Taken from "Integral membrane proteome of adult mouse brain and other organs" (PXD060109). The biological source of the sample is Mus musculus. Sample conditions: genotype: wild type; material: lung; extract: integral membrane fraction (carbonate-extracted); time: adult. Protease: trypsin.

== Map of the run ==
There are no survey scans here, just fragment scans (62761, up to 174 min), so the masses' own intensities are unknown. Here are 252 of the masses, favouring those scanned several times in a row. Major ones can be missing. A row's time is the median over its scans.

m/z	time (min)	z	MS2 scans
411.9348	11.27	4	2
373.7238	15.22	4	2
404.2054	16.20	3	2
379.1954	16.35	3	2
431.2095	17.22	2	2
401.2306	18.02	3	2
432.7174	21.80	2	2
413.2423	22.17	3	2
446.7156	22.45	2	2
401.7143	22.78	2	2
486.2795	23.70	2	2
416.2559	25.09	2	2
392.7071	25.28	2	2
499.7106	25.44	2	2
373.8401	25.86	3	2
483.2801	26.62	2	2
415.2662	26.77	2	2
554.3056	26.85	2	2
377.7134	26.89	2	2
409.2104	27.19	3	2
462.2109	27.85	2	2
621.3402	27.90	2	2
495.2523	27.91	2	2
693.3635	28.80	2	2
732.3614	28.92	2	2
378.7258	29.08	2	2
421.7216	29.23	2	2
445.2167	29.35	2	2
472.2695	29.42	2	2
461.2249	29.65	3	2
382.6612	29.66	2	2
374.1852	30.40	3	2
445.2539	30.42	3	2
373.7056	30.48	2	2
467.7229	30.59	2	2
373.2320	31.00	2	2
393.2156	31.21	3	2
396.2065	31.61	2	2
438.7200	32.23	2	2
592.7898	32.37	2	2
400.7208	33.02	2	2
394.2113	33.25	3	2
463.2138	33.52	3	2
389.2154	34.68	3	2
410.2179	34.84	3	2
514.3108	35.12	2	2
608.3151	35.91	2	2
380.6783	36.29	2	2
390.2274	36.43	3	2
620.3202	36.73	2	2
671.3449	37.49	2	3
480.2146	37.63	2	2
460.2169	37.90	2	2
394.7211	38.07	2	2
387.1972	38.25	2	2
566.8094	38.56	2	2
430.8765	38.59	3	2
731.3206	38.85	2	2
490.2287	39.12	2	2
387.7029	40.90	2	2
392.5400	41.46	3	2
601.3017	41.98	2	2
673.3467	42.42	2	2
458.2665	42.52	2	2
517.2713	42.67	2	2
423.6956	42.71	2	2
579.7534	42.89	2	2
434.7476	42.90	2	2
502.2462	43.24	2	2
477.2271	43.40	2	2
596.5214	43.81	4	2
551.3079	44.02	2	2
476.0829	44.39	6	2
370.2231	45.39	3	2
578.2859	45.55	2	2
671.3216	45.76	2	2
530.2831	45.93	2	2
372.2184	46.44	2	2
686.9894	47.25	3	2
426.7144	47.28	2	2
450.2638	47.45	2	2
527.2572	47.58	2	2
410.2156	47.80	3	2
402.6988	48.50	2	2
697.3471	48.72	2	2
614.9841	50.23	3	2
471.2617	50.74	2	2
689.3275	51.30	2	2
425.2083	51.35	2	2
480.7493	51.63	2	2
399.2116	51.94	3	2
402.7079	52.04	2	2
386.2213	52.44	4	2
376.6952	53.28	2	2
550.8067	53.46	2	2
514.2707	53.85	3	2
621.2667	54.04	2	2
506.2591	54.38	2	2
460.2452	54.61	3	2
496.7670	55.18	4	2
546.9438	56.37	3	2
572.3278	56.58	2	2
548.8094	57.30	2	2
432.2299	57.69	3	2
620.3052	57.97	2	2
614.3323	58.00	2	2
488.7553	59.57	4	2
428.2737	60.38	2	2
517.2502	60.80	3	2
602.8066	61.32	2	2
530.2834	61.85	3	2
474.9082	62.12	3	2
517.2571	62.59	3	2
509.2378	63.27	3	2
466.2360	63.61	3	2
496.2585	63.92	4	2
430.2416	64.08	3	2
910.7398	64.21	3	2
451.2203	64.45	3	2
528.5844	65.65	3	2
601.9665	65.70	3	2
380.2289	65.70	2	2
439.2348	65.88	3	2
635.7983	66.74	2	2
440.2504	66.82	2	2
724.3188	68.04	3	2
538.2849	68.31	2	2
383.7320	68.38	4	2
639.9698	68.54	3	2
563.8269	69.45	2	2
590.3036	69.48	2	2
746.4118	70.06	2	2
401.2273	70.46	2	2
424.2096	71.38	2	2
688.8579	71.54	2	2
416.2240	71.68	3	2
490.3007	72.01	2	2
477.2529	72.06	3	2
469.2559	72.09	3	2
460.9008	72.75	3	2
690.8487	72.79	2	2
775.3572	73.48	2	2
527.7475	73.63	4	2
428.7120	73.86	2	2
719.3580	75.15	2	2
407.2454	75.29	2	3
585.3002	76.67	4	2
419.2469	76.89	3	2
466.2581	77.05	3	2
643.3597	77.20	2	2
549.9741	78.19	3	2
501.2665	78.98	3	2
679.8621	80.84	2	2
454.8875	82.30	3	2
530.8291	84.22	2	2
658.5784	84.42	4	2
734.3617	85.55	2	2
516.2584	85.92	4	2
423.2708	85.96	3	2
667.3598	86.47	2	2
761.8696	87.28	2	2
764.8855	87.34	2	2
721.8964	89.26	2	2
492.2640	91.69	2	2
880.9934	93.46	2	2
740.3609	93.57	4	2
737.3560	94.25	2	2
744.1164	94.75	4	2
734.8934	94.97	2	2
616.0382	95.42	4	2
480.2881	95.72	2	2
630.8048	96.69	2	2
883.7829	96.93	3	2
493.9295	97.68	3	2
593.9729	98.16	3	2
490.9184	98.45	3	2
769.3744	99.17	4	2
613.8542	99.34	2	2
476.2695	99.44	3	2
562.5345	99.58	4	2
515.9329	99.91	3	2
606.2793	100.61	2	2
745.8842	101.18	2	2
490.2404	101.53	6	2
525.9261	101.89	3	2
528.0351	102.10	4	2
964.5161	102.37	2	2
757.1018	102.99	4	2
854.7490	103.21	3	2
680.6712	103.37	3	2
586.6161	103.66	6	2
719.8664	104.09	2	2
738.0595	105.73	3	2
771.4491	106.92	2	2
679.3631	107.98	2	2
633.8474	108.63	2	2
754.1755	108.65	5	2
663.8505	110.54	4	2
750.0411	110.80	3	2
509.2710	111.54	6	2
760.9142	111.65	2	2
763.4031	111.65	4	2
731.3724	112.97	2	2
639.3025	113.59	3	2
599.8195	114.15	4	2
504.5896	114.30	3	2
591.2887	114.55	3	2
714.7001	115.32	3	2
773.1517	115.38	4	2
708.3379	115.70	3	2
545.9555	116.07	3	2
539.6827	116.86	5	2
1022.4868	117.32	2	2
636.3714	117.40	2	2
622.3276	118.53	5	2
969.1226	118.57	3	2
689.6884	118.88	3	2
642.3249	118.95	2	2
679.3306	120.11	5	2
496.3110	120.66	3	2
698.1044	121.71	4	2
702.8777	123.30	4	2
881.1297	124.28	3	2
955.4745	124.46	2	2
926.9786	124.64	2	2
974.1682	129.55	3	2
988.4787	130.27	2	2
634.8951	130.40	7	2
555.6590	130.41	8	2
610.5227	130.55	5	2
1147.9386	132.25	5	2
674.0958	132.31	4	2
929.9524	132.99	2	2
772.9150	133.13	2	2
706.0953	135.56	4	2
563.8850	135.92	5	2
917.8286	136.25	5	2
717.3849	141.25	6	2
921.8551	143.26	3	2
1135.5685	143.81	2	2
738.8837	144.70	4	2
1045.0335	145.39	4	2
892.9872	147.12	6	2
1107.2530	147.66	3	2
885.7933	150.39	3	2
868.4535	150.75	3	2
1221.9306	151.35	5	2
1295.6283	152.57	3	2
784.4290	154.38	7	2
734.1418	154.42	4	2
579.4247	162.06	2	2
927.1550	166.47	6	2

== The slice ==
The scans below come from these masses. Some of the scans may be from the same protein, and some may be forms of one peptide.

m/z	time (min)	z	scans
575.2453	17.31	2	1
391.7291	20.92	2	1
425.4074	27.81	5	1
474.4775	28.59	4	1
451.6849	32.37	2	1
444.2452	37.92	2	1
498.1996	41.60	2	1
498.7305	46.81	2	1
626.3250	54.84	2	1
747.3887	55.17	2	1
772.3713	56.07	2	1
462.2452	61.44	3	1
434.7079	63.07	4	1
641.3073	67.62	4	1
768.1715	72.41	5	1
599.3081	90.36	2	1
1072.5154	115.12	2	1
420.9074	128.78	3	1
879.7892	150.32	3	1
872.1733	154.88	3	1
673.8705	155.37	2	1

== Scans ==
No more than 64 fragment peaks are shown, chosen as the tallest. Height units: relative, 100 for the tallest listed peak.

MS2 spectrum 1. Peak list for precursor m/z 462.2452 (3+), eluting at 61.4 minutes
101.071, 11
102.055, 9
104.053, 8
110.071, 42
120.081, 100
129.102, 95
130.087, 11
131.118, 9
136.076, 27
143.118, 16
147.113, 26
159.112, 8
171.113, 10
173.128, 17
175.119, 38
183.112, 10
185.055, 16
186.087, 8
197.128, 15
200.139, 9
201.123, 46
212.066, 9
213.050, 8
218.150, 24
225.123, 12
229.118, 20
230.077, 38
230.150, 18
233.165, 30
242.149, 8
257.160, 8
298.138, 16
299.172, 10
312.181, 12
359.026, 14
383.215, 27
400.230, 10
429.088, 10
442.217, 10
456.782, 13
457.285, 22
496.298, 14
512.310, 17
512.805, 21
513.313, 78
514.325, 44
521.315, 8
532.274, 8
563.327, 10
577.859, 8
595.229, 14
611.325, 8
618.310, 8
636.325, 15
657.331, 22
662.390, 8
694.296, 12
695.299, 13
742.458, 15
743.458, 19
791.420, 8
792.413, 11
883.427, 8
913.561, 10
What it could be:
#1 LDEDLHVKYPR	very high
Source protein: Solute carrier family 12 member 4 (Slc12a4, Q9JIS8)
Assigned peaks:
101.071, 11 ?
102.055, 9 immonium E
104.053, 8 ?
110.071, 42 immonium H
120.081, 100 ?
129.102, 95 ?
130.087, 11 ?
131.118, 9 ?
136.076, 27 immonium Y
143.118, 16 ?
147.113, 26 ?
159.112, 8 ?
171.113, 10 ?
173.128, 17 ?
175.119, 38 y1
183.112, 10 ?
185.055, 16 ?
186.087, 8 ?
197.128, 15 ?
200.139, 9 ?
201.123, 46 a2
212.066, 9 ?
213.050, 8 ?
218.150, 24 ?
225.123, 12 ?
229.118, 20 b2
230.077, 38 ?
230.150, 18 ?
233.165, 30 ?
242.149, 8 ?
257.160, 8 ?
298.138, 16 ?
299.172, 10 ?
312.181, 12 ?
359.026, 14 ?
383.215, 27 ?
400.230, 10 y6++
429.088, 10 ?
442.217, 10 ?
456.782, 13 y7++
457.285, 22 ?
496.298, 14 ?
512.310, 17 ?
512.805, 21 ?
513.313, 78 ?
514.325, 44 ?
521.315, 8 ?
532.274, 8 ?
563.327, 10 y4
577.859, 8 ?
595.229, 14 ?
611.325, 8 ?
618.310, 8 ?
636.325, 15 y10++
657.331, 22 ?
662.390, 8 y5
694.296, 12 ?
695.299, 13 ?
742.458, 15 ?
743.458, 19 ?
791.420, 8 ?
792.413, 11 ?
883.427, 8 ?
913.561, 10 ?

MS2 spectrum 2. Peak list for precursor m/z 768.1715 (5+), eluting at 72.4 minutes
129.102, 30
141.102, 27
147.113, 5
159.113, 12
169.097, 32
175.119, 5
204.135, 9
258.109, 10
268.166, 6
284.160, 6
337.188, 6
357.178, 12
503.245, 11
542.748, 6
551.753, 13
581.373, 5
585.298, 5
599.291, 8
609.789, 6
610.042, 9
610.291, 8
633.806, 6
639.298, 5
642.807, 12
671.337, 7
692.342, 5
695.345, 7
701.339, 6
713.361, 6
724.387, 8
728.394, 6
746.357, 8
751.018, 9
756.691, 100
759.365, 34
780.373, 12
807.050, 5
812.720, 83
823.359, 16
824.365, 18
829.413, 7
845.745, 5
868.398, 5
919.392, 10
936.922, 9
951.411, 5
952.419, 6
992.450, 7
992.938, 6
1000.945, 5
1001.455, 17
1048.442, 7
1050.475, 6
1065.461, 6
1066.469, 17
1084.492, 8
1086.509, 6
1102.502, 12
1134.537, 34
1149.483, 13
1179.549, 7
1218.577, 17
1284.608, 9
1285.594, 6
What it could be:
#1 TKGDTPASAGDTLSVPAPAVQHEDTIKTEC(cam)PNTNEGK	very high
Source protein: a variant or close relative of MICOS complex subunit Mic60 (Immt, Q8CAQ8)
Assigned peaks:
129.102, 30 y1-H2O
141.102, 27 internal PA-CO
147.113, 5 y1
159.113, 12 ?
169.097, 32 internal PA
175.119, 5 ?
204.135, 9 y2
258.109, 10 ?
268.166, 6 internal VPA
284.160, 6 internal SVP
337.188, 6 internal PAPA
357.178, 12 internal TPAS
503.245, 11 b5
542.748, 6 b12-H2O++
551.753, 13 b12++
581.373, 5 ?
585.298, 5 ?
599.291, 8 b13-H2O++
609.789, 6 ?
610.042, 9 ?
610.291, 8 ?
633.806, 6 ?
639.298, 5 y11++
642.807, 12 b14-H2O++
671.337, 7 b7
692.342, 5 b15-H2O++
695.345, 7 ?
701.339, 6 b15++
713.361, 6 ?
724.387, 8 ?
728.394, 6 ?
746.357, 8 y13++
751.018, 9 ?
756.691, 100 y20+++
759.365, 34 y7
780.373, 12 y21+++
807.050, 5 ?
812.720, 83 y22+++
823.359, 16 ?
824.365, 18 ?
829.413, 7 b9
845.745, 5 y23+++
868.398, 5 y15++
919.392, 10 y8
936.922, 9 y16++
951.411, 5 ?
952.419, 6 ?
992.450, 7 y17-NH3++
992.938, 6 ?
1000.945, 5 y17++
1001.455, 17 b11
1048.442, 7 y9
1050.475, 6 y18++
1065.461, 6 ?
1066.469, 17 ?
1084.492, 8 b12-H2O
1086.509, 6 ?
1102.502, 12 b12
1134.537, 34 y20++
1149.483, 13 y10
1179.549, 7 ?
1218.577, 17 y22++
1284.608, 9 b14-H2O
1285.594, 6 b14-NH3

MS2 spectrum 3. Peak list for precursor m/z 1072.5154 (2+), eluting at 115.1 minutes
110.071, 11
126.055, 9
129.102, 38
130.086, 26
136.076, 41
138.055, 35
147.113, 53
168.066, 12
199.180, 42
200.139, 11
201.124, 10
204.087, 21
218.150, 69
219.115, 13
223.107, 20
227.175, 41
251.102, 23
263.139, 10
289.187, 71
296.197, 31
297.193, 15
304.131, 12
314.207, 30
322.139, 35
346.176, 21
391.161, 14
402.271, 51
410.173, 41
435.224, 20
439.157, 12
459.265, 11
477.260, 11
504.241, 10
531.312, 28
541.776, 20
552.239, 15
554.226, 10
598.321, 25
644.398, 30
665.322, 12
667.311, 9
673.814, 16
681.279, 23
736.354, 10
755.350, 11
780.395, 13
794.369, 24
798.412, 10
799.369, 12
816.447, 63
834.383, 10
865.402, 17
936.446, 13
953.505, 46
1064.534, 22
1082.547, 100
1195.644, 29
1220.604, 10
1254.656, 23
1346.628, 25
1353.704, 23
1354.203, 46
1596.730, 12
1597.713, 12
What it could be:
#1 LLSYASYC(triox)IEHGDLELAAK	high
Source protein: MICOS complex subunit Mic60 (Immt, Q8CAQ8)
Assigned peaks:
110.071, 11 immonium H
126.055, 9 ?
129.102, 38 y1-H2O
130.086, 26 y1-NH3
136.076, 41 immonium Y
138.055, 35 ?
147.113, 53 y1
168.066, 12 ?
199.180, 42 a2
200.139, 11 y2-H2O
201.124, 10 y2-NH3
204.087, 21 ?
218.150, 69 y2
219.115, 13 ?
223.107, 20 internal SY-CO
227.175, 41 b2
251.102, 23 internal SY
263.139, 10 ?
289.187, 71 y3
296.197, 31 b3-H2O
297.193, 15 ?
304.131, 12 internal SYA-H2O
314.207, 30 b3
322.139, 35 internal SYA
346.176, 21 ?
391.161, 14 ?
402.271, 51 y4
410.173, 41 ?
435.224, 20 internal LSYA
439.157, 12 internal EHGD
459.265, 11 b4-H2O
477.260, 11 y9++
504.241, 10 ?
531.312, 28 y5
541.776, 20 y10++
552.239, 15 ?
554.226, 10 ?
598.321, 25 y11++
644.398, 30 y6
665.322, 12 ?
667.311, 9 ?
673.814, 16 y12++
681.279, 23 ?
736.354, 10 ?
755.350, 11 y13++
780.395, 13 b7-H2O
794.369, 24 ?
798.412, 10 b7
799.369, 12 ?
816.447, 63 y8
834.383, 10 y15++
865.402, 17 ?
936.446, 13 ?
953.505, 46 y9
1064.534, 22 y10-H2O
1082.547, 100 y10
1195.644, 29 y11
1220.604, 10 ?
1254.656, 23 ?
1346.628, 25 y12
1353.704, 23 ?
1354.203, 46 ?
1596.730, 12 y14
1597.713, 12 ?

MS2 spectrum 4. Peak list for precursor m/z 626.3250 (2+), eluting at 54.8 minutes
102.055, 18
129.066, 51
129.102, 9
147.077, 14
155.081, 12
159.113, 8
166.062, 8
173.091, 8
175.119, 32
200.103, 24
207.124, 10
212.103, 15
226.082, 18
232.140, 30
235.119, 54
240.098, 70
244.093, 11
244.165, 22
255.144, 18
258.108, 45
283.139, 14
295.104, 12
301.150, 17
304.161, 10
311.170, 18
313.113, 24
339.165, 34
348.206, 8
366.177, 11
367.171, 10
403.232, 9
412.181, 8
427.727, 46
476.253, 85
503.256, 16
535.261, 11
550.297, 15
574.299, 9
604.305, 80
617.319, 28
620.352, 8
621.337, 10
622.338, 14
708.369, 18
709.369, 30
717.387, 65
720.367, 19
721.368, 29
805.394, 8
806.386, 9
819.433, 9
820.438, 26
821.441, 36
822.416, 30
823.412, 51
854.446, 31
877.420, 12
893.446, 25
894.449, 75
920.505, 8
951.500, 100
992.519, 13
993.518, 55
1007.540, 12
What it could be:
#1 AGATPHITAAEGR	very high
Source protein: MICOS complex subunit Mic60 (Immt, Q8CAQ8)
Assigned peaks:
102.055, 18 immonium E
129.066, 51 b2
129.102, 9 ?
147.077, 14 ?
155.081, 12 internal AT-H2O
159.113, 8 ?
166.062, 8 ?
173.091, 8 internal AT
175.119, 32 y1
200.103, 24 b3
207.124, 10 internal PH-CO
212.103, 15 ?
226.082, 18 ?
232.140, 30 y2
235.119, 54 internal PH
240.098, 70 internal AEG-H2O
244.093, 11 ?
244.165, 22 ?
255.144, 18 ?
258.108, 45 internal AEG
283.139, 14 b4-H2O
295.104, 12 ?
301.150, 17 b4
304.161, 10 ?
311.170, 18 ?
313.113, 24 ?
339.165, 34 ?
348.206, 8 ?
366.177, 11 ?
367.171, 10 ?
403.232, 9 ?
412.181, 8 ?
427.727, 46 y8++
476.253, 85 y9++
503.256, 16 y5
535.261, 11 b6
550.297, 15 ?
574.299, 9 ?
604.305, 80 y6
617.319, 28 precursor-H2O++
620.352, 8 ?
621.337, 10 ?
622.338, 14 ?
708.369, 18 ?
709.369, 30 ?
717.387, 65 y7
720.367, 19 ?
721.368, 29 ?
805.394, 8 ?
806.386, 9 ?
819.433, 9 ?
820.438, 26 ?
821.441, 36 ?
822.416, 30 ?
823.412, 51 ?
854.446, 31 y8
877.420, 12 ?
893.446, 25 ?
894.449, 75 ?
920.505, 8 ?
951.500, 100 y9
992.519, 13 ?
993.518, 55 ?
1007.540, 12 ?

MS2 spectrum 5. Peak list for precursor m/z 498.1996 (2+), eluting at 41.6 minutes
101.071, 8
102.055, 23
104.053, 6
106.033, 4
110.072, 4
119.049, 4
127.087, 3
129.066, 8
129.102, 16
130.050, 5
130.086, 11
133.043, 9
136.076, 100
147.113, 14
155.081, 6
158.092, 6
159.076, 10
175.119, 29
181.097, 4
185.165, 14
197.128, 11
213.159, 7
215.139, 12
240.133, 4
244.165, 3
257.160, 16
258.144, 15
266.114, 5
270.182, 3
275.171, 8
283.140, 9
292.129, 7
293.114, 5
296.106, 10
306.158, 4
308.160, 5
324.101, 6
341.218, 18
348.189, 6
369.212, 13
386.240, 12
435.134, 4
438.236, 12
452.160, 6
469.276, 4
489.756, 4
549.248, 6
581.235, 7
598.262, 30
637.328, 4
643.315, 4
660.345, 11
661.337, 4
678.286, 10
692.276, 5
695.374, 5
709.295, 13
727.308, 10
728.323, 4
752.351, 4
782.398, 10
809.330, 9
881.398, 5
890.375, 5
What it could be:
#1 DAMENEMR	high
Source protein: MICOS complex subunit Mic60 (Immt, Q8CAQ8)
Assigned peaks:
101.071, 8 ?
102.055, 23 immonium E
104.053, 6 immonium M
106.033, 4 ?
110.072, 4 ?
119.049, 4 ?
127.087, 3 ?
129.066, 8 ?
129.102, 16 ?
130.050, 5 ?
130.086, 11 ?
133.043, 9 ?
136.076, 100 ?
147.113, 14 ?
155.081, 6 ?
158.092, 6 y1-NH3
159.076, 10 a2
175.119, 29 y1
181.097, 4 ?
185.165, 14 ?
197.128, 11 ?
213.159, 7 ?
215.139, 12 ?
240.133, 4 ?
244.165, 3 ?
257.160, 16 ?
258.144, 15 ?
266.114, 5 ?
270.182, 3 ?
275.171, 8 ?
283.140, 9 ?
292.129, 7 ?
293.114, 5 ?
296.106, 10 ?
306.158, 4 y2
308.160, 5 ?
324.101, 6 ?
341.218, 18 ?
348.189, 6 ?
369.212, 13 ?
386.240, 12 ?
435.134, 4 ?
438.236, 12 ?
452.160, 6 ?
469.276, 4 ?
489.756, 4 ?
549.248, 6 y4
581.235, 7 ?
598.262, 30 ?
637.328, 4 ?
643.315, 4 ?
660.345, 11 ?
661.337, 4 ?
678.286, 10 y5
692.276, 5 ?
695.374, 5 ?
709.295, 13 ?
727.308, 10 ?
728.323, 4 ?
752.351, 4 ?
782.398, 10 ?
809.330, 9 y6
881.398, 5 ?
890.375, 5 ?

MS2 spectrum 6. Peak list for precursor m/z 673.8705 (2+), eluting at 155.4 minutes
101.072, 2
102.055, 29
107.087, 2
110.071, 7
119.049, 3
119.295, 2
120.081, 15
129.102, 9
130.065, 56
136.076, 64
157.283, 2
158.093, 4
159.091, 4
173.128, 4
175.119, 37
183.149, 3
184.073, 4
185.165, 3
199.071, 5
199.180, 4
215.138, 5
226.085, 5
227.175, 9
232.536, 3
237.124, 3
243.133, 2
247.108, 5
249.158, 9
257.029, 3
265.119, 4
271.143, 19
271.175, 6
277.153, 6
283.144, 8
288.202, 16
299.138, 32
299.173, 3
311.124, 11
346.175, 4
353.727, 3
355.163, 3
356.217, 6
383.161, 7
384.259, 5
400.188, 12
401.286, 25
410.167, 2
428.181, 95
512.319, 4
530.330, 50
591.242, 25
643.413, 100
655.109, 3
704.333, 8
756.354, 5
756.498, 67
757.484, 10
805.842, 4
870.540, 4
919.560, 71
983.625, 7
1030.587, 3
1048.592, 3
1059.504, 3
What it could be:
#1 M(ox)VNLTELELIR	very high
Source protein: Volume-regulated anion channel subunit LRRC8A (Lrrc8a, Q80WG5)
Assigned peaks:
101.072, 2 ?
102.055, 29 immonium E
107.087, 2 ?
110.071, 7 ?
119.049, 3 ?
119.295, 2 ?
120.081, 15 ?
129.102, 9 ?
130.065, 56 ?
136.076, 64 ?
157.283, 2 ?
158.093, 4 y1-NH3
159.091, 4 ?
173.128, 4 ?
175.119, 37 y1
183.149, 3 ?
184.073, 4 ?
185.165, 3 ?
199.071, 5 ?
199.180, 4 ?
215.138, 5 ?
226.085, 5 ?
227.175, 9 ?
232.536, 3 ?
237.124, 3 ?
243.133, 2 ?
247.108, 5 b2
249.158, 9 ?
257.029, 3 ?
265.119, 4 ?
271.143, 19 ?
271.175, 6 y2-NH3
277.153, 6 ?
283.144, 8 ?
288.202, 16 y2
299.138, 32 ?
299.173, 3 ?
311.124, 11 ?
346.175, 4 ?
353.727, 3 ?
355.163, 3 ?
356.217, 6 internal LEL
383.161, 7 ?
384.259, 5 y3-NH3
400.188, 12 ?
401.286, 25 y3
410.167, 2 ?
428.181, 95 ?
512.319, 4 y4-H2O
530.330, 50 y4
591.242, 25 ?
643.413, 100 y5
655.109, 3 ?
704.333, 8 b6
756.354, 5 ?
756.498, 67 ?
757.484, 10 ?
805.842, 4 ?
870.540, 4 ?
919.560, 71 ?
983.625, 7 ?
1030.587, 3 ?
1048.592, 3 ?
1059.504, 3 ?

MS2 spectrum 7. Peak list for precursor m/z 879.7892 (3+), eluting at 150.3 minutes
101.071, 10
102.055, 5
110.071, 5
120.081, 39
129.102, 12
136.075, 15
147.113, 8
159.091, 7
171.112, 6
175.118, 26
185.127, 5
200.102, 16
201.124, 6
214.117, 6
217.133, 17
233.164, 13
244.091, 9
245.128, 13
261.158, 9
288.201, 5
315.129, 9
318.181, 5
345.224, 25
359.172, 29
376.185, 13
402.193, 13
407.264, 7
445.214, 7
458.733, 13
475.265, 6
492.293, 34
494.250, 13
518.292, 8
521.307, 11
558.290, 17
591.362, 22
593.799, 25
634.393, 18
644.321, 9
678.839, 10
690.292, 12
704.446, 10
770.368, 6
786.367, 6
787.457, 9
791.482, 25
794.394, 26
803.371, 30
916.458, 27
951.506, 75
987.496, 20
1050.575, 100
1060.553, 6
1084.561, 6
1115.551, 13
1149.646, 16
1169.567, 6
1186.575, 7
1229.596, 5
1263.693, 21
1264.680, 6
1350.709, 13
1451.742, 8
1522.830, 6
What it could be: no peptide assigned

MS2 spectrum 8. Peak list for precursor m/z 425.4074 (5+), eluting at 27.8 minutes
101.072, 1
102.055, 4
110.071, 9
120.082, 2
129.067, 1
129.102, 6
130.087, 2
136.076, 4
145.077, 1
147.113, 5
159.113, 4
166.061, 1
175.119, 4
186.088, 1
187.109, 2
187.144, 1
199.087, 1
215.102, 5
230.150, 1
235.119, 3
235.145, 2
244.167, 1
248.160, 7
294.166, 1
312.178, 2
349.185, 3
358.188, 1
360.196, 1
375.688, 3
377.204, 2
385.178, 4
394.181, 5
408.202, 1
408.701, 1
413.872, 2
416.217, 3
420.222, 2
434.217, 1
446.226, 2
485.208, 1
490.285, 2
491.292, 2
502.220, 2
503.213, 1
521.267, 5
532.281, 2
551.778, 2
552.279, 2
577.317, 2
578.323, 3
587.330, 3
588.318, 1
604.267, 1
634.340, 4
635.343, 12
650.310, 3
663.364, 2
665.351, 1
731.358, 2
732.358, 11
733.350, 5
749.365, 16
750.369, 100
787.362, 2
What it could be:
#1 ERKEEDPHTTLHETASSR	very high
Source protein: Phospholipid phosphatase 1 (Plpp1, Q61469)
Assigned peaks:
101.072, 1 ?
102.055, 4 a1
110.071, 9 immonium H
120.082, 2 ?
129.067, 1 ?
129.102, 6 ?
130.087, 2 ?
136.076, 4 ?
145.077, 1 ?
147.113, 5 ?
159.113, 4 ?
166.061, 1 ?
175.119, 4 y1
186.088, 1 ?
187.109, 2 ?
187.144, 1 ?
199.087, 1 ?
215.102, 5 ?
230.150, 1 ?
235.119, 3 ?
235.145, 2 ?
244.167, 1 ?
248.160, 7 ?
294.166, 1 ?
312.178, 2 ?
349.185, 3 y3
358.188, 1 ?
360.196, 1 ?
375.688, 3 ?
377.204, 2 ?
385.178, 4 b6-H2O++
394.181, 5 b6++
408.202, 1 ?
408.701, 1 ?
413.872, 2 y11+++
416.217, 3 ?
420.222, 2 y4
434.217, 1 ?
446.226, 2 b11+++
485.208, 1 ?
490.285, 2 ?
491.292, 2 ?
502.220, 2 ?
503.213, 1 ?
521.267, 5 y5
532.281, 2 ?
551.778, 2 y10++
552.279, 2 y10++ M+1
577.317, 2 ?
578.323, 3 ?
587.330, 3 ?
588.318, 1 ?
604.267, 1 ?
634.340, 4 ?
635.343, 12 ?
650.310, 3 y6
663.364, 2 ?
665.351, 1 ?
731.358, 2 ?
732.358, 11 ?
733.350, 5 ?
749.365, 16 ?
750.369, 100 ?
787.362, 2 b6

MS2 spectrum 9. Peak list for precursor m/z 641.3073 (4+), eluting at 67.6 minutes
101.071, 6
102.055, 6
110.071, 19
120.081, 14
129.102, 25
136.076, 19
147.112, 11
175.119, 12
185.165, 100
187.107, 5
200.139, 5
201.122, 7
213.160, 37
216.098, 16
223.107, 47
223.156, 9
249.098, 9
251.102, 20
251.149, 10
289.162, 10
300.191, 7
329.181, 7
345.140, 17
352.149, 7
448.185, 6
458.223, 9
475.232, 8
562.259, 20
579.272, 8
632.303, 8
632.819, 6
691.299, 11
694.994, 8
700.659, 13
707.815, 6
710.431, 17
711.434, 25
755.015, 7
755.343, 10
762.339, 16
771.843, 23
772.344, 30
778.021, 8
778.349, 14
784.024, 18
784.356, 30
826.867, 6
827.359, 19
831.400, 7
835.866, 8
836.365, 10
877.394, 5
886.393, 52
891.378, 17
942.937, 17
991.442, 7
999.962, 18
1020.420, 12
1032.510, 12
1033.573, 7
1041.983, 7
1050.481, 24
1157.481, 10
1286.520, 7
What it could be:
#1 LVSYTNLTQGAKEHEEAESGEGGR	very high
Source protein: Solute carrier family 12 member 4 (Slc12a4, Q9JIS8)
Assigned peaks:
101.071, 6 immonium Q
102.055, 6 immonium E
110.071, 19 immonium H
120.081, 14 ?
129.102, 25 ?
136.076, 19 immonium Y
147.112, 11 ?
175.119, 12 y1
185.165, 100 a2
187.107, 5 internal VS
200.139, 5 internal AK
201.122, 7 ?
213.160, 37 b2
216.098, 16 internal TN
223.107, 47 internal SY-CO
223.156, 9 ?
249.098, 9 ?
251.102, 20 internal SY
251.149, 10 ?
289.162, 10 y3
300.191, 7 b3
329.181, 7 internal TNL
345.140, 17 internal AESG
352.149, 7 internal SYT
448.185, 6 ?
458.223, 9 ?
475.232, 8 ?
562.259, 20 y6
579.272, 8 ?
632.303, 8 ?
632.819, 6 ?
691.299, 11 y7
694.994, 8 ?
700.659, 13 y20+++
707.815, 6 y13++
710.431, 17 ?
711.434, 25 ?
755.015, 7 y21+++
755.343, 10 y21+++ M+1
762.339, 16 y8
771.843, 23 y15++
772.344, 30 y15++ M+1
778.021, 8 ?
778.349, 14 ?
784.024, 18 y22+++
784.356, 30 y22+++ M+1
826.867, 6 y16-H2O++
827.359, 19 y16-NH3++
831.400, 7 ?
835.866, 8 y16++
836.365, 10 y16++ M+1
877.394, 5 y17-H2O++
886.393, 52 y17++
891.378, 17 y9
942.937, 17 y18++
991.442, 7 y19-NH3++
999.962, 18 y19++
1020.420, 12 y10
1032.510, 12 ?
1033.573, 7 ?
1041.983, 7 ?
1050.481, 24 y20++
1157.481, 10 y11
1286.520, 7 y12

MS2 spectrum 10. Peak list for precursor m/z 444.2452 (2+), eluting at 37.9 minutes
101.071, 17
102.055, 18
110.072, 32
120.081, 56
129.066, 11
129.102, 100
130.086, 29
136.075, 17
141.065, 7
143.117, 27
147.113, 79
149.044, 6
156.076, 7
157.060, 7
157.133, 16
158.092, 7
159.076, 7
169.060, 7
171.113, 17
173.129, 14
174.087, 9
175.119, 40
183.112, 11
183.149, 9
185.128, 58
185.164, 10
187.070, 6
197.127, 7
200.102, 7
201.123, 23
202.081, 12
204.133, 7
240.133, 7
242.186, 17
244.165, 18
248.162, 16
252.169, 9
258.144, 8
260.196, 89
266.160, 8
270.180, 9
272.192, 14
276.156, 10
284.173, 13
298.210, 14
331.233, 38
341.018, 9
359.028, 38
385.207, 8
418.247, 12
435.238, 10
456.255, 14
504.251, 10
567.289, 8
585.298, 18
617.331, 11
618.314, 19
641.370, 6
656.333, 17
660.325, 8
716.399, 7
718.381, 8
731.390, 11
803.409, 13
What it could be:
#1 K(fo)LDQVEK	low
#2 (fo)-KLDQVEK	very low
The peaks do not settle the modification site.
Source protein: ATP synthase peripheral stalk subunit OSCP, mitochondrial (Atp5po, Q9DB20)
Assigned peaks for the leading candidate:
101.071, 17 immonium Q
102.055, 18 immonium E
110.072, 32 ?
120.081, 56 ?
129.066, 11 ?
129.102, 100 a1
130.086, 29 y1-NH3
136.075, 17 ?
141.065, 7 ?
143.117, 27 ?
147.113, 79 y1
149.044, 6 ?
156.076, 7 ?
157.060, 7 ?
157.133, 16 ?
158.092, 7 ?
159.076, 7 ?
169.060, 7 ?
171.113, 17 ?
173.129, 14 ?
174.087, 9 ?
175.119, 40 ?
183.112, 11 ?
183.149, 9 ?
185.128, 58 ?
185.164, 10 ?
187.070, 6 ?
197.127, 7 ?
200.102, 7 ?
201.123, 23 ?
202.081, 12 ?
204.133, 7 ?
240.133, 7 ?
242.186, 17 a2
244.165, 18 ?
248.162, 16 ?
252.169, 9 b2-H2O
258.144, 8 y2-H2O
260.196, 89 ?
266.160, 8 ?
270.180, 9 b2
272.192, 14 ?
276.156, 10 y2
284.173, 13 ?
298.210, 14 ?
331.233, 38 ?
341.018, 9 ?
359.028, 38 ?
385.207, 8 b3
418.247, 12 ?
435.238, 10 precursor-H2O++
456.255, 14 ?
504.251, 10 ?
567.289, 8 ?
585.298, 18 ?
617.331, 11 ?
618.314, 19 y5
641.370, 6 ?
656.333, 17 ?
660.325, 8 ?
716.399, 7 ?
718.381, 8 ?
731.390, 11 y6
803.409, 13 ?

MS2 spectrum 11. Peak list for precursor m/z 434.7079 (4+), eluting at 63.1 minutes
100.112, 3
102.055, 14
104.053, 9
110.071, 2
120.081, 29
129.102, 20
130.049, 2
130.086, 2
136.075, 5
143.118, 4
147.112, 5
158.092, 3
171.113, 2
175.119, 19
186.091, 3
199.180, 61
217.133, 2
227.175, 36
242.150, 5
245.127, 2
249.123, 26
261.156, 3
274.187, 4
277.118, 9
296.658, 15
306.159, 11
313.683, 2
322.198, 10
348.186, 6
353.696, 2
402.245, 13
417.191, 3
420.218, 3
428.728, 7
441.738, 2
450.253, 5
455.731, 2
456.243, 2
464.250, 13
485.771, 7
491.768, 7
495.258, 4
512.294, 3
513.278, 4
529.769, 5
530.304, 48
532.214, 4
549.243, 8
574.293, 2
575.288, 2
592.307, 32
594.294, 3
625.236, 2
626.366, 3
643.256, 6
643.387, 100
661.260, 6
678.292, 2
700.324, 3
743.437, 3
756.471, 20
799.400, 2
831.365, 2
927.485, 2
Compared with scan 5, this peptide measures about 740.42 Da heavier. The peaks in common include that scan's y1, y2, y4 and y5.
What it could be:
#1 KVEEVRDAMENEMR	high
Source protein: MICOS complex subunit Mic60 (Immt, Q8CAQ8)
Assigned peaks:
100.112, 3 ?
102.055, 14 immonium E
104.053, 9 immonium M
110.071, 2 ?
120.081, 29 ?
129.102, 20 ?
130.049, 2 ?
130.086, 2 ?
136.075, 5 ?
143.118, 4 ?
147.112, 5 ?
158.092, 3 y1-NH3
171.113, 2 ?
175.119, 19 y1
186.091, 3 ?
199.180, 61 ?
217.133, 2 ?
227.175, 36 ?
242.150, 5 ?
245.127, 2 ?
249.123, 26 ?
261.156, 3 ?
274.187, 4 ?
277.118, 9 ?
296.658, 15 ?
306.159, 11 y2
313.683, 2 ?
322.198, 10 ?
348.186, 6 ?
353.696, 2 ?
402.245, 13 ?
417.191, 3 y3-H2O
420.218, 3 b7-NH3++
428.728, 7 b7++
441.738, 2 ?
450.253, 5 ?
455.731, 2 b8-NH3++
456.243, 2 ?
464.250, 13 b8++
485.771, 7 ?
491.768, 7 ?
495.258, 4 ?
512.294, 3 ?
513.278, 4 ?
529.769, 5 b9++
530.304, 48 ?
532.214, 4 y4-NH3
549.243, 8 y4
574.293, 2 ?
575.288, 2 ?
592.307, 32 ?
594.294, 3 b10++
625.236, 2 ?
626.366, 3 ?
643.256, 6 ?
643.387, 100 ?
661.260, 6 y5-NH3
678.292, 2 y5
700.324, 3 ?
743.437, 3 ?
756.471, 20 ?
799.400, 2 ?
831.365, 2 ?
927.485, 2 b8

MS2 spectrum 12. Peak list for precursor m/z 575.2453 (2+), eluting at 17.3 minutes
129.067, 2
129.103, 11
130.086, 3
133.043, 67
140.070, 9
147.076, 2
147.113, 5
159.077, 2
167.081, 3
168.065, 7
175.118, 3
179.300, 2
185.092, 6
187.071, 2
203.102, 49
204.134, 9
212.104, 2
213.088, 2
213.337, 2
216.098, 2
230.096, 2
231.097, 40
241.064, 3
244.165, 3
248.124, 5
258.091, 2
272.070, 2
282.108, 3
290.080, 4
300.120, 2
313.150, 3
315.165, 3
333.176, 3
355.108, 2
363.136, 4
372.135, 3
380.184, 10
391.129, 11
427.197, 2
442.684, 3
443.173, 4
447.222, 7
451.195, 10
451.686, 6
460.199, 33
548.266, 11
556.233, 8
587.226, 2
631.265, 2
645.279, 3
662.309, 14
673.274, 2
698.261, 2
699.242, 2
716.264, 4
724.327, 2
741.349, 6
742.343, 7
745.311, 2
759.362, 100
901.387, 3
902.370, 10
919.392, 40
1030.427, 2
Compared with scan 2, this peptide measures about 2687.35 Da lighter. The peaks in common include that scan's y1, y2, y7 and y8.
What it could be:
#1 TEC(cam)PNTNEGK	very high
Source protein: MICOS complex subunit Mic60 (Immt, Q8CAQ8)
Assigned peaks:
129.067, 2 ?
129.103, 11 y1-H2O
130.086, 3 y1-NH3
133.043, 67 immonium C(cam)
140.070, 9 ?
147.076, 2 ?
147.113, 5 y1
159.077, 2 internal EG-CO
167.081, 3 ?
168.065, 7 ?
175.118, 3 ?
179.300, 2 ?
185.092, 6 ?
187.071, 2 internal EG
203.102, 49 a2
204.134, 9 y2
212.104, 2 internal PN
213.088, 2 b2-H2O
213.337, 2 ?
216.098, 2 internal NT
230.096, 2 internal C(cam)P-CO
231.097, 40 b2
241.064, 3 ?
244.165, 3 ?
248.124, 5 ?
258.091, 2 internal C(cam)P
272.070, 2 internal EC(cam)-H2O
282.108, 3 ?
290.080, 4 internal EC(cam)
300.120, 2 ?
313.150, 3 internal PNT
315.165, 3 y3-H2O
333.176, 3 y3
355.108, 2 ?
363.136, 4 a3
372.135, 3 internal C(cam)PN
380.184, 10 y7++
391.129, 11 b3
427.197, 2 ?
442.684, 3 ?
443.173, 4 ?
447.222, 7 y4
451.195, 10 y8-H2O++
451.686, 6 y8-NH3++
460.199, 33 y8++
548.266, 11 y5
556.233, 8 internal PNTNE
587.226, 2 ?
631.265, 2 ?
645.279, 3 y6-NH3
662.309, 14 y6
673.274, 2 ?
698.261, 2 ?
699.242, 2 ?
716.264, 4 ?
724.327, 2 ?
741.349, 6 y7-H2O
742.343, 7 ?
745.311, 2 ?
759.362, 100 y7
901.387, 3 y8-H2O
902.370, 10 y8-NH3
919.392, 40 y8
1030.427, 2 y9-H2O

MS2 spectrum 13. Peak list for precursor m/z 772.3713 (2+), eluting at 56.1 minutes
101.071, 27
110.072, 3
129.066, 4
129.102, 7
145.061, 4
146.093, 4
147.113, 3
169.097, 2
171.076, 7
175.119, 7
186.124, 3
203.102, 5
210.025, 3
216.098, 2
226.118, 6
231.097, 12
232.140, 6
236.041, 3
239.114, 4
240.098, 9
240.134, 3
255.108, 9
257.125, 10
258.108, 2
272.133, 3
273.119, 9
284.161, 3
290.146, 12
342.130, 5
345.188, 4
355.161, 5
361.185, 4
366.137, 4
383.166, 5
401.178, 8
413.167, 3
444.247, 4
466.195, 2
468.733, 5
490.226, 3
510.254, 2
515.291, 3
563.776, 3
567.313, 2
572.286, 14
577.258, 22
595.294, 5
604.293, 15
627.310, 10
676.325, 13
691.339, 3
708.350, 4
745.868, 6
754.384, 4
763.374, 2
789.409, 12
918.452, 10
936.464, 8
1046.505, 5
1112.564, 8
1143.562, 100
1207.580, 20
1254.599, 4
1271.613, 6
What it could be:
#1 GSQQPQELVSEEGR	very high
Source protein: B-cell antigen receptor complex-associated protein beta chain (Cd79b, P15530)
Assigned peaks:
101.071, 27 immonium Q
110.072, 3 ?
129.066, 4 ?
129.102, 7 ?
145.061, 4 b2
146.093, 4 ?
147.113, 3 ?
169.097, 2 ?
171.076, 7 ?
175.119, 7 y1
186.124, 3 ?
203.102, 5 ?
210.025, 3 ?
216.098, 2 internal SQ
226.118, 6 internal QP
231.097, 12 ?
232.140, 6 y2
236.041, 3 ?
239.114, 4 ?
240.098, 9 internal QE-H2O
240.134, 3 ?
255.108, 9 b3-H2O
257.125, 10 internal QQ
258.108, 2 internal QE
272.133, 3 ?
273.119, 9 b3
284.161, 3 ?
290.146, 12 ?
342.130, 5 ?
345.188, 4 ?
355.161, 5 internal PQE
361.185, 4 y3
366.137, 4 ?
383.166, 5 b4-H2O
401.178, 8 b4
413.167, 3 ?
444.247, 4 ?
466.195, 2 ?
468.733, 5 ?
490.226, 3 y4
510.254, 2 ?
515.291, 3 ?
563.776, 3 y10-NH3++
567.313, 2 internal PQELV
572.286, 14 y10++
577.258, 22 y5
595.294, 5 ?
604.293, 15 ?
627.310, 10 y11-H2O++
676.325, 13 y6
691.339, 3 y12-H2O++
708.350, 4 ?
745.868, 6 ?
754.384, 4 ?
763.374, 2 ?
789.409, 12 y7
918.452, 10 y8
936.464, 8 ?
1046.505, 5 y9
1112.564, 8 ?
1143.562, 100 y10
1207.580, 20 ?
1254.599, 4 y11-NH3
1271.613, 6 y11

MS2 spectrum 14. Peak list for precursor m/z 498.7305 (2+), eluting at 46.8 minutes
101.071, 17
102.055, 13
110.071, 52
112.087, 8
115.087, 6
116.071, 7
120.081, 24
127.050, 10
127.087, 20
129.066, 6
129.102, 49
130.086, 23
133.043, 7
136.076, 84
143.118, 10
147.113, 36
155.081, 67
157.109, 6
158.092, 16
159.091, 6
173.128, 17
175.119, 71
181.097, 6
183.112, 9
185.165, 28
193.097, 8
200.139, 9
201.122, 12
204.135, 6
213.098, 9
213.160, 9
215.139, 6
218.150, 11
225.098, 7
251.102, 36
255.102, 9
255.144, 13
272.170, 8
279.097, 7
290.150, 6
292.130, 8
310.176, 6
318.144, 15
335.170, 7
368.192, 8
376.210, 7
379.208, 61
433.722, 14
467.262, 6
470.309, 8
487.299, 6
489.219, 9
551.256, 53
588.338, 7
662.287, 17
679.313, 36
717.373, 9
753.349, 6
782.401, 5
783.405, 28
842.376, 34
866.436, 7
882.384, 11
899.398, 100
What it could be: none found

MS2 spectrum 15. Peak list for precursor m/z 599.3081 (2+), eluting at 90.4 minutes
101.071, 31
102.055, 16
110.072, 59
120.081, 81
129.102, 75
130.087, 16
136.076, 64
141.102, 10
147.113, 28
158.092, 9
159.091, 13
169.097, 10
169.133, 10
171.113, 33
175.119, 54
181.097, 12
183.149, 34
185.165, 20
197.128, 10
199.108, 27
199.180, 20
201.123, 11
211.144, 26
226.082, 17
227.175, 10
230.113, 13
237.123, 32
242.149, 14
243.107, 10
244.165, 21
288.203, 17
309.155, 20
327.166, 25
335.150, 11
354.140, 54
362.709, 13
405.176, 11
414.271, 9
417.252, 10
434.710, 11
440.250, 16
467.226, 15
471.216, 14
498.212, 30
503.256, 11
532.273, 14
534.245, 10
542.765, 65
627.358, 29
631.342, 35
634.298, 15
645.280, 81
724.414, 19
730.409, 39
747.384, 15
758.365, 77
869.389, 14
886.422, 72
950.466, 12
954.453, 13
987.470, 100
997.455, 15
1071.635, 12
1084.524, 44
What it could be:
#1 IPTQLFYC(cam)R	very high
Source protein: Volume-regulated anion channel subunit LRRC8A (Lrrc8a, Q80WG5)
Assigned peaks:
101.071, 31 immonium Q
102.055, 16 ?
110.072, 59 ?
120.081, 81 immonium F
129.102, 75 ?
130.087, 16 ?
136.076, 64 immonium Y
141.102, 10 ?
147.113, 28 ?
158.092, 9 y1-NH3
159.091, 13 ?
169.097, 10 ?
169.133, 10 ?
171.113, 33 internal PT-CO
175.119, 54 y1
181.097, 12 internal PT-H2O
183.149, 34 a2
185.165, 20 ?
197.128, 10 ?
199.108, 27 internal PT
199.180, 20 ?
201.123, 11 ?
211.144, 26 b2
226.082, 17 ?
227.175, 10 ?
230.113, 13 internal TQ
237.123, 32 ?
242.149, 14 internal QL
243.107, 10 ?
244.165, 21 ?
288.203, 17 ?
309.155, 20 internal PTQ-H2O
327.166, 25 internal PTQ
335.150, 11 y2
354.140, 54 ?
362.709, 13 ?
405.176, 11 ?
414.271, 9 ?
417.252, 10 ?
434.710, 11 ?
440.250, 16 b4
467.226, 15 ?
471.216, 14 ?
498.212, 30 y3
503.256, 11 ?
532.273, 14 ?
534.245, 10 ?
542.765, 65 y8++
627.358, 29 ?
631.342, 35 ?
634.298, 15 ?
645.280, 81 y4
724.414, 19 ?
730.409, 39 ?
747.384, 15 ?
758.365, 77 y5
869.389, 14 y6-NH3
886.422, 72 y6
950.466, 12 ?
954.453, 13 ?
987.470, 100 y7
997.455, 15 ?
1071.635, 12 ?
1084.524, 44 y8

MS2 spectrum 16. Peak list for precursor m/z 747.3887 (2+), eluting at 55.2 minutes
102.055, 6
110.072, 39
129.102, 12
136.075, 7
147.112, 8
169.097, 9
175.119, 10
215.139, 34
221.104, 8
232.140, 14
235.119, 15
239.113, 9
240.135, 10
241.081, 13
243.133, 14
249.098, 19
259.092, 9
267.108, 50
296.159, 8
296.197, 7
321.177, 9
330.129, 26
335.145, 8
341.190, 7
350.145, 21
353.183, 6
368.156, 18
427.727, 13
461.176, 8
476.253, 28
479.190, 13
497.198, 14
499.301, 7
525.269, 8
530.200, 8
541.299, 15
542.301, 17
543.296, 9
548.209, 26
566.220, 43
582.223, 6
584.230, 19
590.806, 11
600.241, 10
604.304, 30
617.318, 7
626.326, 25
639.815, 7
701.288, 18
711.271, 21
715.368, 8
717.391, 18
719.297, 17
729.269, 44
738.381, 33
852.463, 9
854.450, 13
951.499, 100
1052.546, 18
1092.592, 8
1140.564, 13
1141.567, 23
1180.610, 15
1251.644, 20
Against scan 4, the neutral mass is about 242.13 Da heavier. Shared peaks include that scan's y1, y2, y6, y7, y8, y8++, y9 and y9++.
What it could be:
#1 EIAGATPHITAAEGR	very high
Source protein: MICOS complex subunit Mic60 (Immt, Q8CAQ8)
Assigned peaks:
102.055, 6 a1
110.072, 39 immonium H
129.102, 12 ?
136.075, 7 ?
147.112, 8 ?
169.097, 9 ?
175.119, 10 y1
215.139, 34 a2
221.104, 8 ?
232.140, 14 y2
235.119, 15 internal PH
239.113, 9 ?
240.135, 10 ?
241.081, 13 ?
243.133, 14 b2
249.098, 19 ?
259.092, 9 ?
267.108, 50 ?
296.159, 8 b3-H2O
296.197, 7 ?
321.177, 9 ?
330.129, 26 ?
335.145, 8 ?
341.190, 7 ?
350.145, 21 ?
353.183, 6 b4-H2O
368.156, 18 ?
427.727, 13 y8++
461.176, 8 ?
476.253, 28 y9++
479.190, 13 ?
497.198, 14 ?
499.301, 7 ?
525.269, 8 b6-H2O
530.200, 8 ?
541.299, 15 ?
542.301, 17 ?
543.296, 9 ?
548.209, 26 ?
566.220, 43 ?
582.223, 6 ?
584.230, 19 ?
590.806, 11 y12++
600.241, 10 ?
604.304, 30 y6
617.318, 7 y13-H2O++
626.326, 25 y13++
639.815, 7 ?
701.288, 18 ?
711.271, 21 ?
715.368, 8 ?
717.391, 18 y7
719.297, 17 ?
729.269, 44 ?
738.381, 33 precursor-H2O++
852.463, 9 ?
854.450, 13 y8
951.499, 100 y9
1052.546, 18 y10
1092.592, 8 ?
1140.564, 13 ?
1141.567, 23 ?
1180.610, 15 y12
1251.644, 20 y13

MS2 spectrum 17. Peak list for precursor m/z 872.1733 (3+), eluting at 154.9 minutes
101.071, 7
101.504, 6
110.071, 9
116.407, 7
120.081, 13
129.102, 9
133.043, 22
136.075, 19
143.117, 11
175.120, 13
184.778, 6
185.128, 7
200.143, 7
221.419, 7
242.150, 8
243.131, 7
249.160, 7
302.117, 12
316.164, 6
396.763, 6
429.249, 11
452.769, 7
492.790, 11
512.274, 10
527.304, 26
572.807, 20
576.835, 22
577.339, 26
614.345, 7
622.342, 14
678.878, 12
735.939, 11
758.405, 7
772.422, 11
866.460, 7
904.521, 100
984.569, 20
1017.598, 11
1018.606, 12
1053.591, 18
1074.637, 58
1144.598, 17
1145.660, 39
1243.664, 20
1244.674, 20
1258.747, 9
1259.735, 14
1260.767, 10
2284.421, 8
What it could be:
#1 LPYVALDVIC(cam)VLLAGLPFAILTSR	high
Source protein: Phospholipid phosphatase 1 (Plpp1, Q61469)
Assigned peaks:
101.071, 7 ?
101.504, 6 ?
110.071, 9 ?
116.407, 7 ?
120.081, 13 immonium F
129.102, 9 ?
133.043, 22 immonium C(cam)
136.075, 19 immonium Y
143.117, 11 ?
175.120, 13 y1
184.778, 6 ?
185.128, 7 internal AL
200.143, 7 ?
221.419, 7 ?
242.150, 8 internal LAG
243.131, 7 ?
249.160, 7 ?
302.117, 12 ?
316.164, 6 internal PFA
396.763, 6 ?
429.249, 11 internal LPFA
452.769, 7 y8++
492.790, 11 ?
512.274, 10 ?
527.304, 26 ?
572.807, 20 ?
576.835, 22 ?
577.339, 26 ?
614.345, 7 ?
622.342, 14 ?
678.878, 12 ?
735.939, 11 ?
758.405, 7 ?
772.422, 11 b7
866.460, 7 ?
904.521, 100 y8
984.569, 20 b9
1017.598, 11 y9
1018.606, 12 y9 M+1
1053.591, 18 ?
1074.637, 58 y10
1144.598, 17 b10
1145.660, 39 y11
1243.664, 20 b11
1244.674, 20 b11 M+1
1258.747, 9 y12
1259.735, 14 ?
1260.767, 10 ?
2284.421, 8 ?

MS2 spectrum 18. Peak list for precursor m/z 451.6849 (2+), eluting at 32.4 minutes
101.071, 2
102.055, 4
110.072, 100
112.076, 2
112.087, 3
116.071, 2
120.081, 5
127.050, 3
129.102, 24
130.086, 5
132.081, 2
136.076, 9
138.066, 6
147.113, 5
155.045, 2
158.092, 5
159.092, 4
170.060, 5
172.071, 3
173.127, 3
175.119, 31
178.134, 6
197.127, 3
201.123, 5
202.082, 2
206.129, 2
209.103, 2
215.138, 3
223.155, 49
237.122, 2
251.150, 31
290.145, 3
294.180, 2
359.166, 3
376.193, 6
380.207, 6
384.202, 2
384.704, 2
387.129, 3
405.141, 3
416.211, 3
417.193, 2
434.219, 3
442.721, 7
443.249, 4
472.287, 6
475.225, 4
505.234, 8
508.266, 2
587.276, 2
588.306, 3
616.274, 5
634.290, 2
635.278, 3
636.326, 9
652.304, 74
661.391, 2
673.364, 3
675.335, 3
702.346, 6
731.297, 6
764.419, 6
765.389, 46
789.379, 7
What it could be:
#1 GNDYYDR	high
Source protein: Solute carrier family 12 member 4 (Slc12a4, Q9JIS8)
Assigned peaks:
101.071, 2 ?
102.055, 4 ?
110.072, 100 ?
112.076, 2 ?
112.087, 3 immonium R-NH3
116.071, 2 ?
120.081, 5 ?
127.050, 3 ?
129.102, 24 ?
130.086, 5 ?
132.081, 2 ?
136.076, 9 immonium Y
138.066, 6 ?
147.113, 5 ?
155.045, 2 b2-NH3
158.092, 5 y1-NH3
159.092, 4 ?
170.060, 5 ?
172.071, 3 b2
173.127, 3 ?
175.119, 31 y1
178.134, 6 ?
197.127, 3 ?
201.123, 5 ?
202.082, 2 ?
206.129, 2 ?
209.103, 2 ?
215.138, 3 ?
223.155, 49 ?
237.122, 2 ?
251.150, 31 ?
290.145, 3 y2
294.180, 2 ?
359.166, 3 ?
376.193, 6 ?
380.207, 6 ?
384.202, 2 ?
384.704, 2 ?
387.129, 3 ?
405.141, 3 ?
416.211, 3 ?
417.193, 2 ?
434.219, 3 ?
442.721, 7 ?
443.249, 4 ?
472.287, 6 ?
475.225, 4 ?
505.234, 8 ?
508.266, 2 ?
587.276, 2 ?
588.306, 3 ?
616.274, 5 y4
634.290, 2 ?
635.278, 3 ?
636.326, 9 ?
652.304, 74 ?
661.391, 2 ?
673.364, 3 ?
675.335, 3 ?
702.346, 6 ?
731.297, 6 y5
764.419, 6 ?
765.389, 46 ?
789.379, 7 ?
Further peaks fit a co-eluting peptide: HLFENSR (2+), giving b2 251.150, y3 376.193, y4 505.234, y5 652.304, y6 765.389

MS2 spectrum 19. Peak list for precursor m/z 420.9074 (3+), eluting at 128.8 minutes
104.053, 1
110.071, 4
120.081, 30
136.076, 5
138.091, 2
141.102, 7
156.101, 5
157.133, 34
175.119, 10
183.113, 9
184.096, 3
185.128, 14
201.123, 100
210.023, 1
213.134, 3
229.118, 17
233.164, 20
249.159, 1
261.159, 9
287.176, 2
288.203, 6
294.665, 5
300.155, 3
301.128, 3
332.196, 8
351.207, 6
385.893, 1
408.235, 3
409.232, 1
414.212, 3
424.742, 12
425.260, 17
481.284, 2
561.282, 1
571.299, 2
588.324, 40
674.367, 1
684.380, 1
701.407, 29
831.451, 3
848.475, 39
What it could be:
#1 DLAIFLYHLR	very high
Source protein: Solute carrier family 12 member 4 (Slc12a4, Q9JIS8)
Assigned peaks:
104.053, 1 ?
110.071, 4 immonium H
120.081, 30 immonium F
136.076, 5 immonium Y
138.091, 2 ?
141.102, 7 ?
156.101, 5 ?
157.133, 34 internal LA-CO
175.119, 10 y1
183.113, 9 ?
184.096, 3 ?
185.128, 14 internal LA
201.123, 100 a2
210.023, 1 ?
213.134, 3 y3++
229.118, 17 b2
233.164, 20 internal IF-CO
249.159, 1 ?
261.159, 9 internal IF
287.176, 2 ?
288.203, 6 y2
294.665, 5 y4++
300.155, 3 b3
301.128, 3 internal YH
332.196, 8 internal AIF
351.207, 6 y5++
385.893, 1 ?
408.235, 3 y3-NH3
409.232, 1 ?
414.212, 3 internal LYH
424.742, 12 y6++
425.260, 17 y3
481.284, 2 y7++
561.282, 1 internal FLYH
571.299, 2 y4-NH3
588.324, 40 y4
674.367, 1 ?
684.380, 1 y5-NH3
701.407, 29 y5
831.451, 3 y6-NH3
848.475, 39 y6

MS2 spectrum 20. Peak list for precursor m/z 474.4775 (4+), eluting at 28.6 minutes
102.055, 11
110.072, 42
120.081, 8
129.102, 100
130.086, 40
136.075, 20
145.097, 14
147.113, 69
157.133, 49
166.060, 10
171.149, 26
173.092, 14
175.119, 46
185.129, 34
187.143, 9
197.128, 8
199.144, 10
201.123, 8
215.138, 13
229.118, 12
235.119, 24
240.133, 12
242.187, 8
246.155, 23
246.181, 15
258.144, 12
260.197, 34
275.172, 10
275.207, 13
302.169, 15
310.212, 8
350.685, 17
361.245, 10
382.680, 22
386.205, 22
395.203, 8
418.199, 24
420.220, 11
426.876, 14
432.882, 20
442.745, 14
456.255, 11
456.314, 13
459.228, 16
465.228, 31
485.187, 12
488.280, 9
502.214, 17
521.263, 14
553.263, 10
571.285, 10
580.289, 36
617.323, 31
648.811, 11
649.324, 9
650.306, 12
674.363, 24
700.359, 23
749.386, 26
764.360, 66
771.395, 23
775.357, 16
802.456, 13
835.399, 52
Against scan 8, this peptide measures about 228.12 Da lighter. Recurring here: scan 8's y1, y4, y5 and y6.
What it could be:
#1 KEEDPHTTLH(cam)ETASSR	moderate
Source protein: Phospholipid phosphatase 1 (Plpp1, Q61469), if the peptide is right
Assigned peaks:
102.055, 11 immonium E
110.072, 42 immonium H
120.081, 8 ?
129.102, 100 ?
130.086, 40 ?
136.075, 20 ?
145.097, 14 ?
147.113, 69 ?
157.133, 49 ?
166.060, 10 ?
171.149, 26 ?
173.092, 14 ?
175.119, 46 y1
185.129, 34 ?
187.143, 9 ?
197.128, 8 ?
199.144, 10 ?
201.123, 8 ?
215.138, 13 ?
229.118, 12 ?
235.119, 24 ?
240.133, 12 b2-H2O
242.187, 8 ?
246.155, 23 ?
246.181, 15 ?
258.144, 12 b2
260.197, 34 ?
275.172, 10 ?
275.207, 13 ?
302.169, 15 ?
310.212, 8 ?
350.685, 17 ?
361.245, 10 ?
382.680, 22 ?
386.205, 22 ?
395.203, 8 ?
418.199, 24 ?
420.220, 11 y4
426.876, 14 ?
432.882, 20 y11+++
442.745, 14 ?
456.255, 11 ?
456.314, 13 ?
459.228, 16 ?
465.228, 31 y12+++
485.187, 12 b4-NH3
488.280, 9 ?
502.214, 17 b4
521.263, 14 y5
553.263, 10 ?
571.285, 10 y10-H2O++
580.289, 36 y10++
617.323, 31 ?
648.811, 11 y11++
649.324, 9 ?
650.306, 12 y6
674.363, 24 ?
700.359, 23 ?
749.386, 26 ?
764.360, 66 ?
771.395, 23 ?
775.357, 16 ?
802.456, 13 ?
835.399, 52 ?

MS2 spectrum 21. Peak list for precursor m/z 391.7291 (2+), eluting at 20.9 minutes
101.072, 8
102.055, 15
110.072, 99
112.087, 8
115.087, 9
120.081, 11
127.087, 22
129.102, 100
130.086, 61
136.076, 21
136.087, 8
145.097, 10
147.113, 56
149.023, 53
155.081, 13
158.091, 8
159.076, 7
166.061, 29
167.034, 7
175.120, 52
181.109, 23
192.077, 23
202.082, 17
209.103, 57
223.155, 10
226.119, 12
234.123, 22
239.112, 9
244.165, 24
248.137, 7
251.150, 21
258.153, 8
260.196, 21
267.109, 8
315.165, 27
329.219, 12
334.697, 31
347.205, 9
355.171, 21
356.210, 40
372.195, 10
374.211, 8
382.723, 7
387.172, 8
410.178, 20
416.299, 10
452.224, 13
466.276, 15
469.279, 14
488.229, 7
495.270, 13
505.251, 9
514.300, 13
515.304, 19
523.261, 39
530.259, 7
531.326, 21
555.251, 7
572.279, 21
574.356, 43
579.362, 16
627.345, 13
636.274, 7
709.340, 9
What it could be:
#1 AHSNILK	very high
Source protein: MICOS complex subunit Mic60 (Immt, Q8CAQ8)
Assigned peaks:
101.072, 8 ?
102.055, 15 ?
110.072, 99 immonium H
112.087, 8 ?
115.087, 9 ?
120.081, 11 ?
127.087, 22 ?
129.102, 100 y1-H2O
130.086, 61 y1-NH3
136.076, 21 ?
136.087, 8 ?
145.097, 10 ?
147.113, 56 y1
149.023, 53 ?
155.081, 13 ?
158.091, 8 ?
159.076, 7 ?
166.061, 29 ?
167.034, 7 ?
175.120, 52 ?
181.109, 23 a2
192.077, 23 ?
202.082, 17 ?
209.103, 57 b2
223.155, 10 ?
226.119, 12 ?
234.123, 22 ?
239.112, 9 ?
244.165, 24 y4++
248.137, 7 ?
251.150, 21 ?
258.153, 8 ?
260.196, 21 y2
267.109, 8 ?
315.165, 27 internal SNI
329.219, 12 ?
334.697, 31 ?
347.205, 9 y6-H2O++
355.171, 21 ?
356.210, 40 y6++
372.195, 10 ?
374.211, 8 ?
382.723, 7 precursor-H2O++
387.172, 8 ?
410.178, 20 b4
416.299, 10 ?
452.224, 13 internal HSNI
466.276, 15 ?
469.279, 14 ?
488.229, 7 ?
495.270, 13 a5
505.251, 9 b5-H2O
514.300, 13 ?
515.304, 19 ?
523.261, 39 b5
530.259, 7 ?
531.326, 21 ?
555.251, 7 ?
572.279, 21 ?
574.356, 43 y5
579.362, 16 ?
627.345, 13 ?
636.274, 7 ?
709.340, 9 ?

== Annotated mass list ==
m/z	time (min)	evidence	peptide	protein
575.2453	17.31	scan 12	TEC(cam)PNTNEGK	Immt
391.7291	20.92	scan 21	AHSNILK	Immt
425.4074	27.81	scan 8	ERKEEDPHTTLHETASSR	Plpp1
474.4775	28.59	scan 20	KEEDPHTTLH(cam)ETASSR (uncertain)	Plpp1, if the peptide is right
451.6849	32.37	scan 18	GNDYYDR	Slc12a4
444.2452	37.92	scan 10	K(fo)LDQVEK (site uncertain)	Atp5po
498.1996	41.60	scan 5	DAMENEMR	Immt
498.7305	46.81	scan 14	unlabelled	-
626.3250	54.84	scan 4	AGATPHITAAEGR	Immt
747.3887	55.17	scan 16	EIAGATPHITAAEGR	Immt
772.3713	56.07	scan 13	GSQQPQELVSEEGR	Cd79b
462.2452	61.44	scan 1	LDEDLHVKYPR	Slc12a4
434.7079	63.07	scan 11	KVEEVRDAMENEMR	Immt
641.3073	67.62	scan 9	LVSYTNLTQGAKEHEEAESGEGGR	Slc12a4
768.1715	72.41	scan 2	TKGDTPASAGDTLSVPAPAVQHEDTIKTEC(cam)PNTNEGK	a variant or close relative of Immt
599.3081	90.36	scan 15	IPTQLFYC(cam)R	Lrrc8a
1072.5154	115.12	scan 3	LLSYASYC(triox)IEHGDLELAAK	Immt
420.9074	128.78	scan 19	DLAIFLYHLR	Slc12a4
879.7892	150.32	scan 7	unlabelled	-
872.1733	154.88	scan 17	LPYVALDVIC(cam)VLLAGLPFAILTSR	Plpp1
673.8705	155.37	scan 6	M(ox)VNLTELELIR	Lrrc8a

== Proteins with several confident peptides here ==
- Scans 1, 9, 18 and 19: 4 peptides of Solute carrier family 12 member 4 (Slc12a4, Q9JIS8). These scans cover residues 58-64, 86-109, 700-710 and 894-903 of its 1085 residues.
- Scans 2, 3, 4, 5, 11, 12, 16 and 21: 8 peptides of MICOS complex subunit Mic60 (Immt, Q8CAQ8) or of its close relatives.
- Scans 6 and 15: 2 peptides of Volume-regulated anion channel subunit LRRC8A (Lrrc8a, Q80WG5). These scans cover residues 590-600 and 677-685 of its 810 residues.
- Scans 8 and 17: 2 peptides of Phospholipid phosphatase 1 (Plpp1, Q61469). These scans cover residues 7-30 and 258-275 of its 283 residues. Scan 20 may belong here too.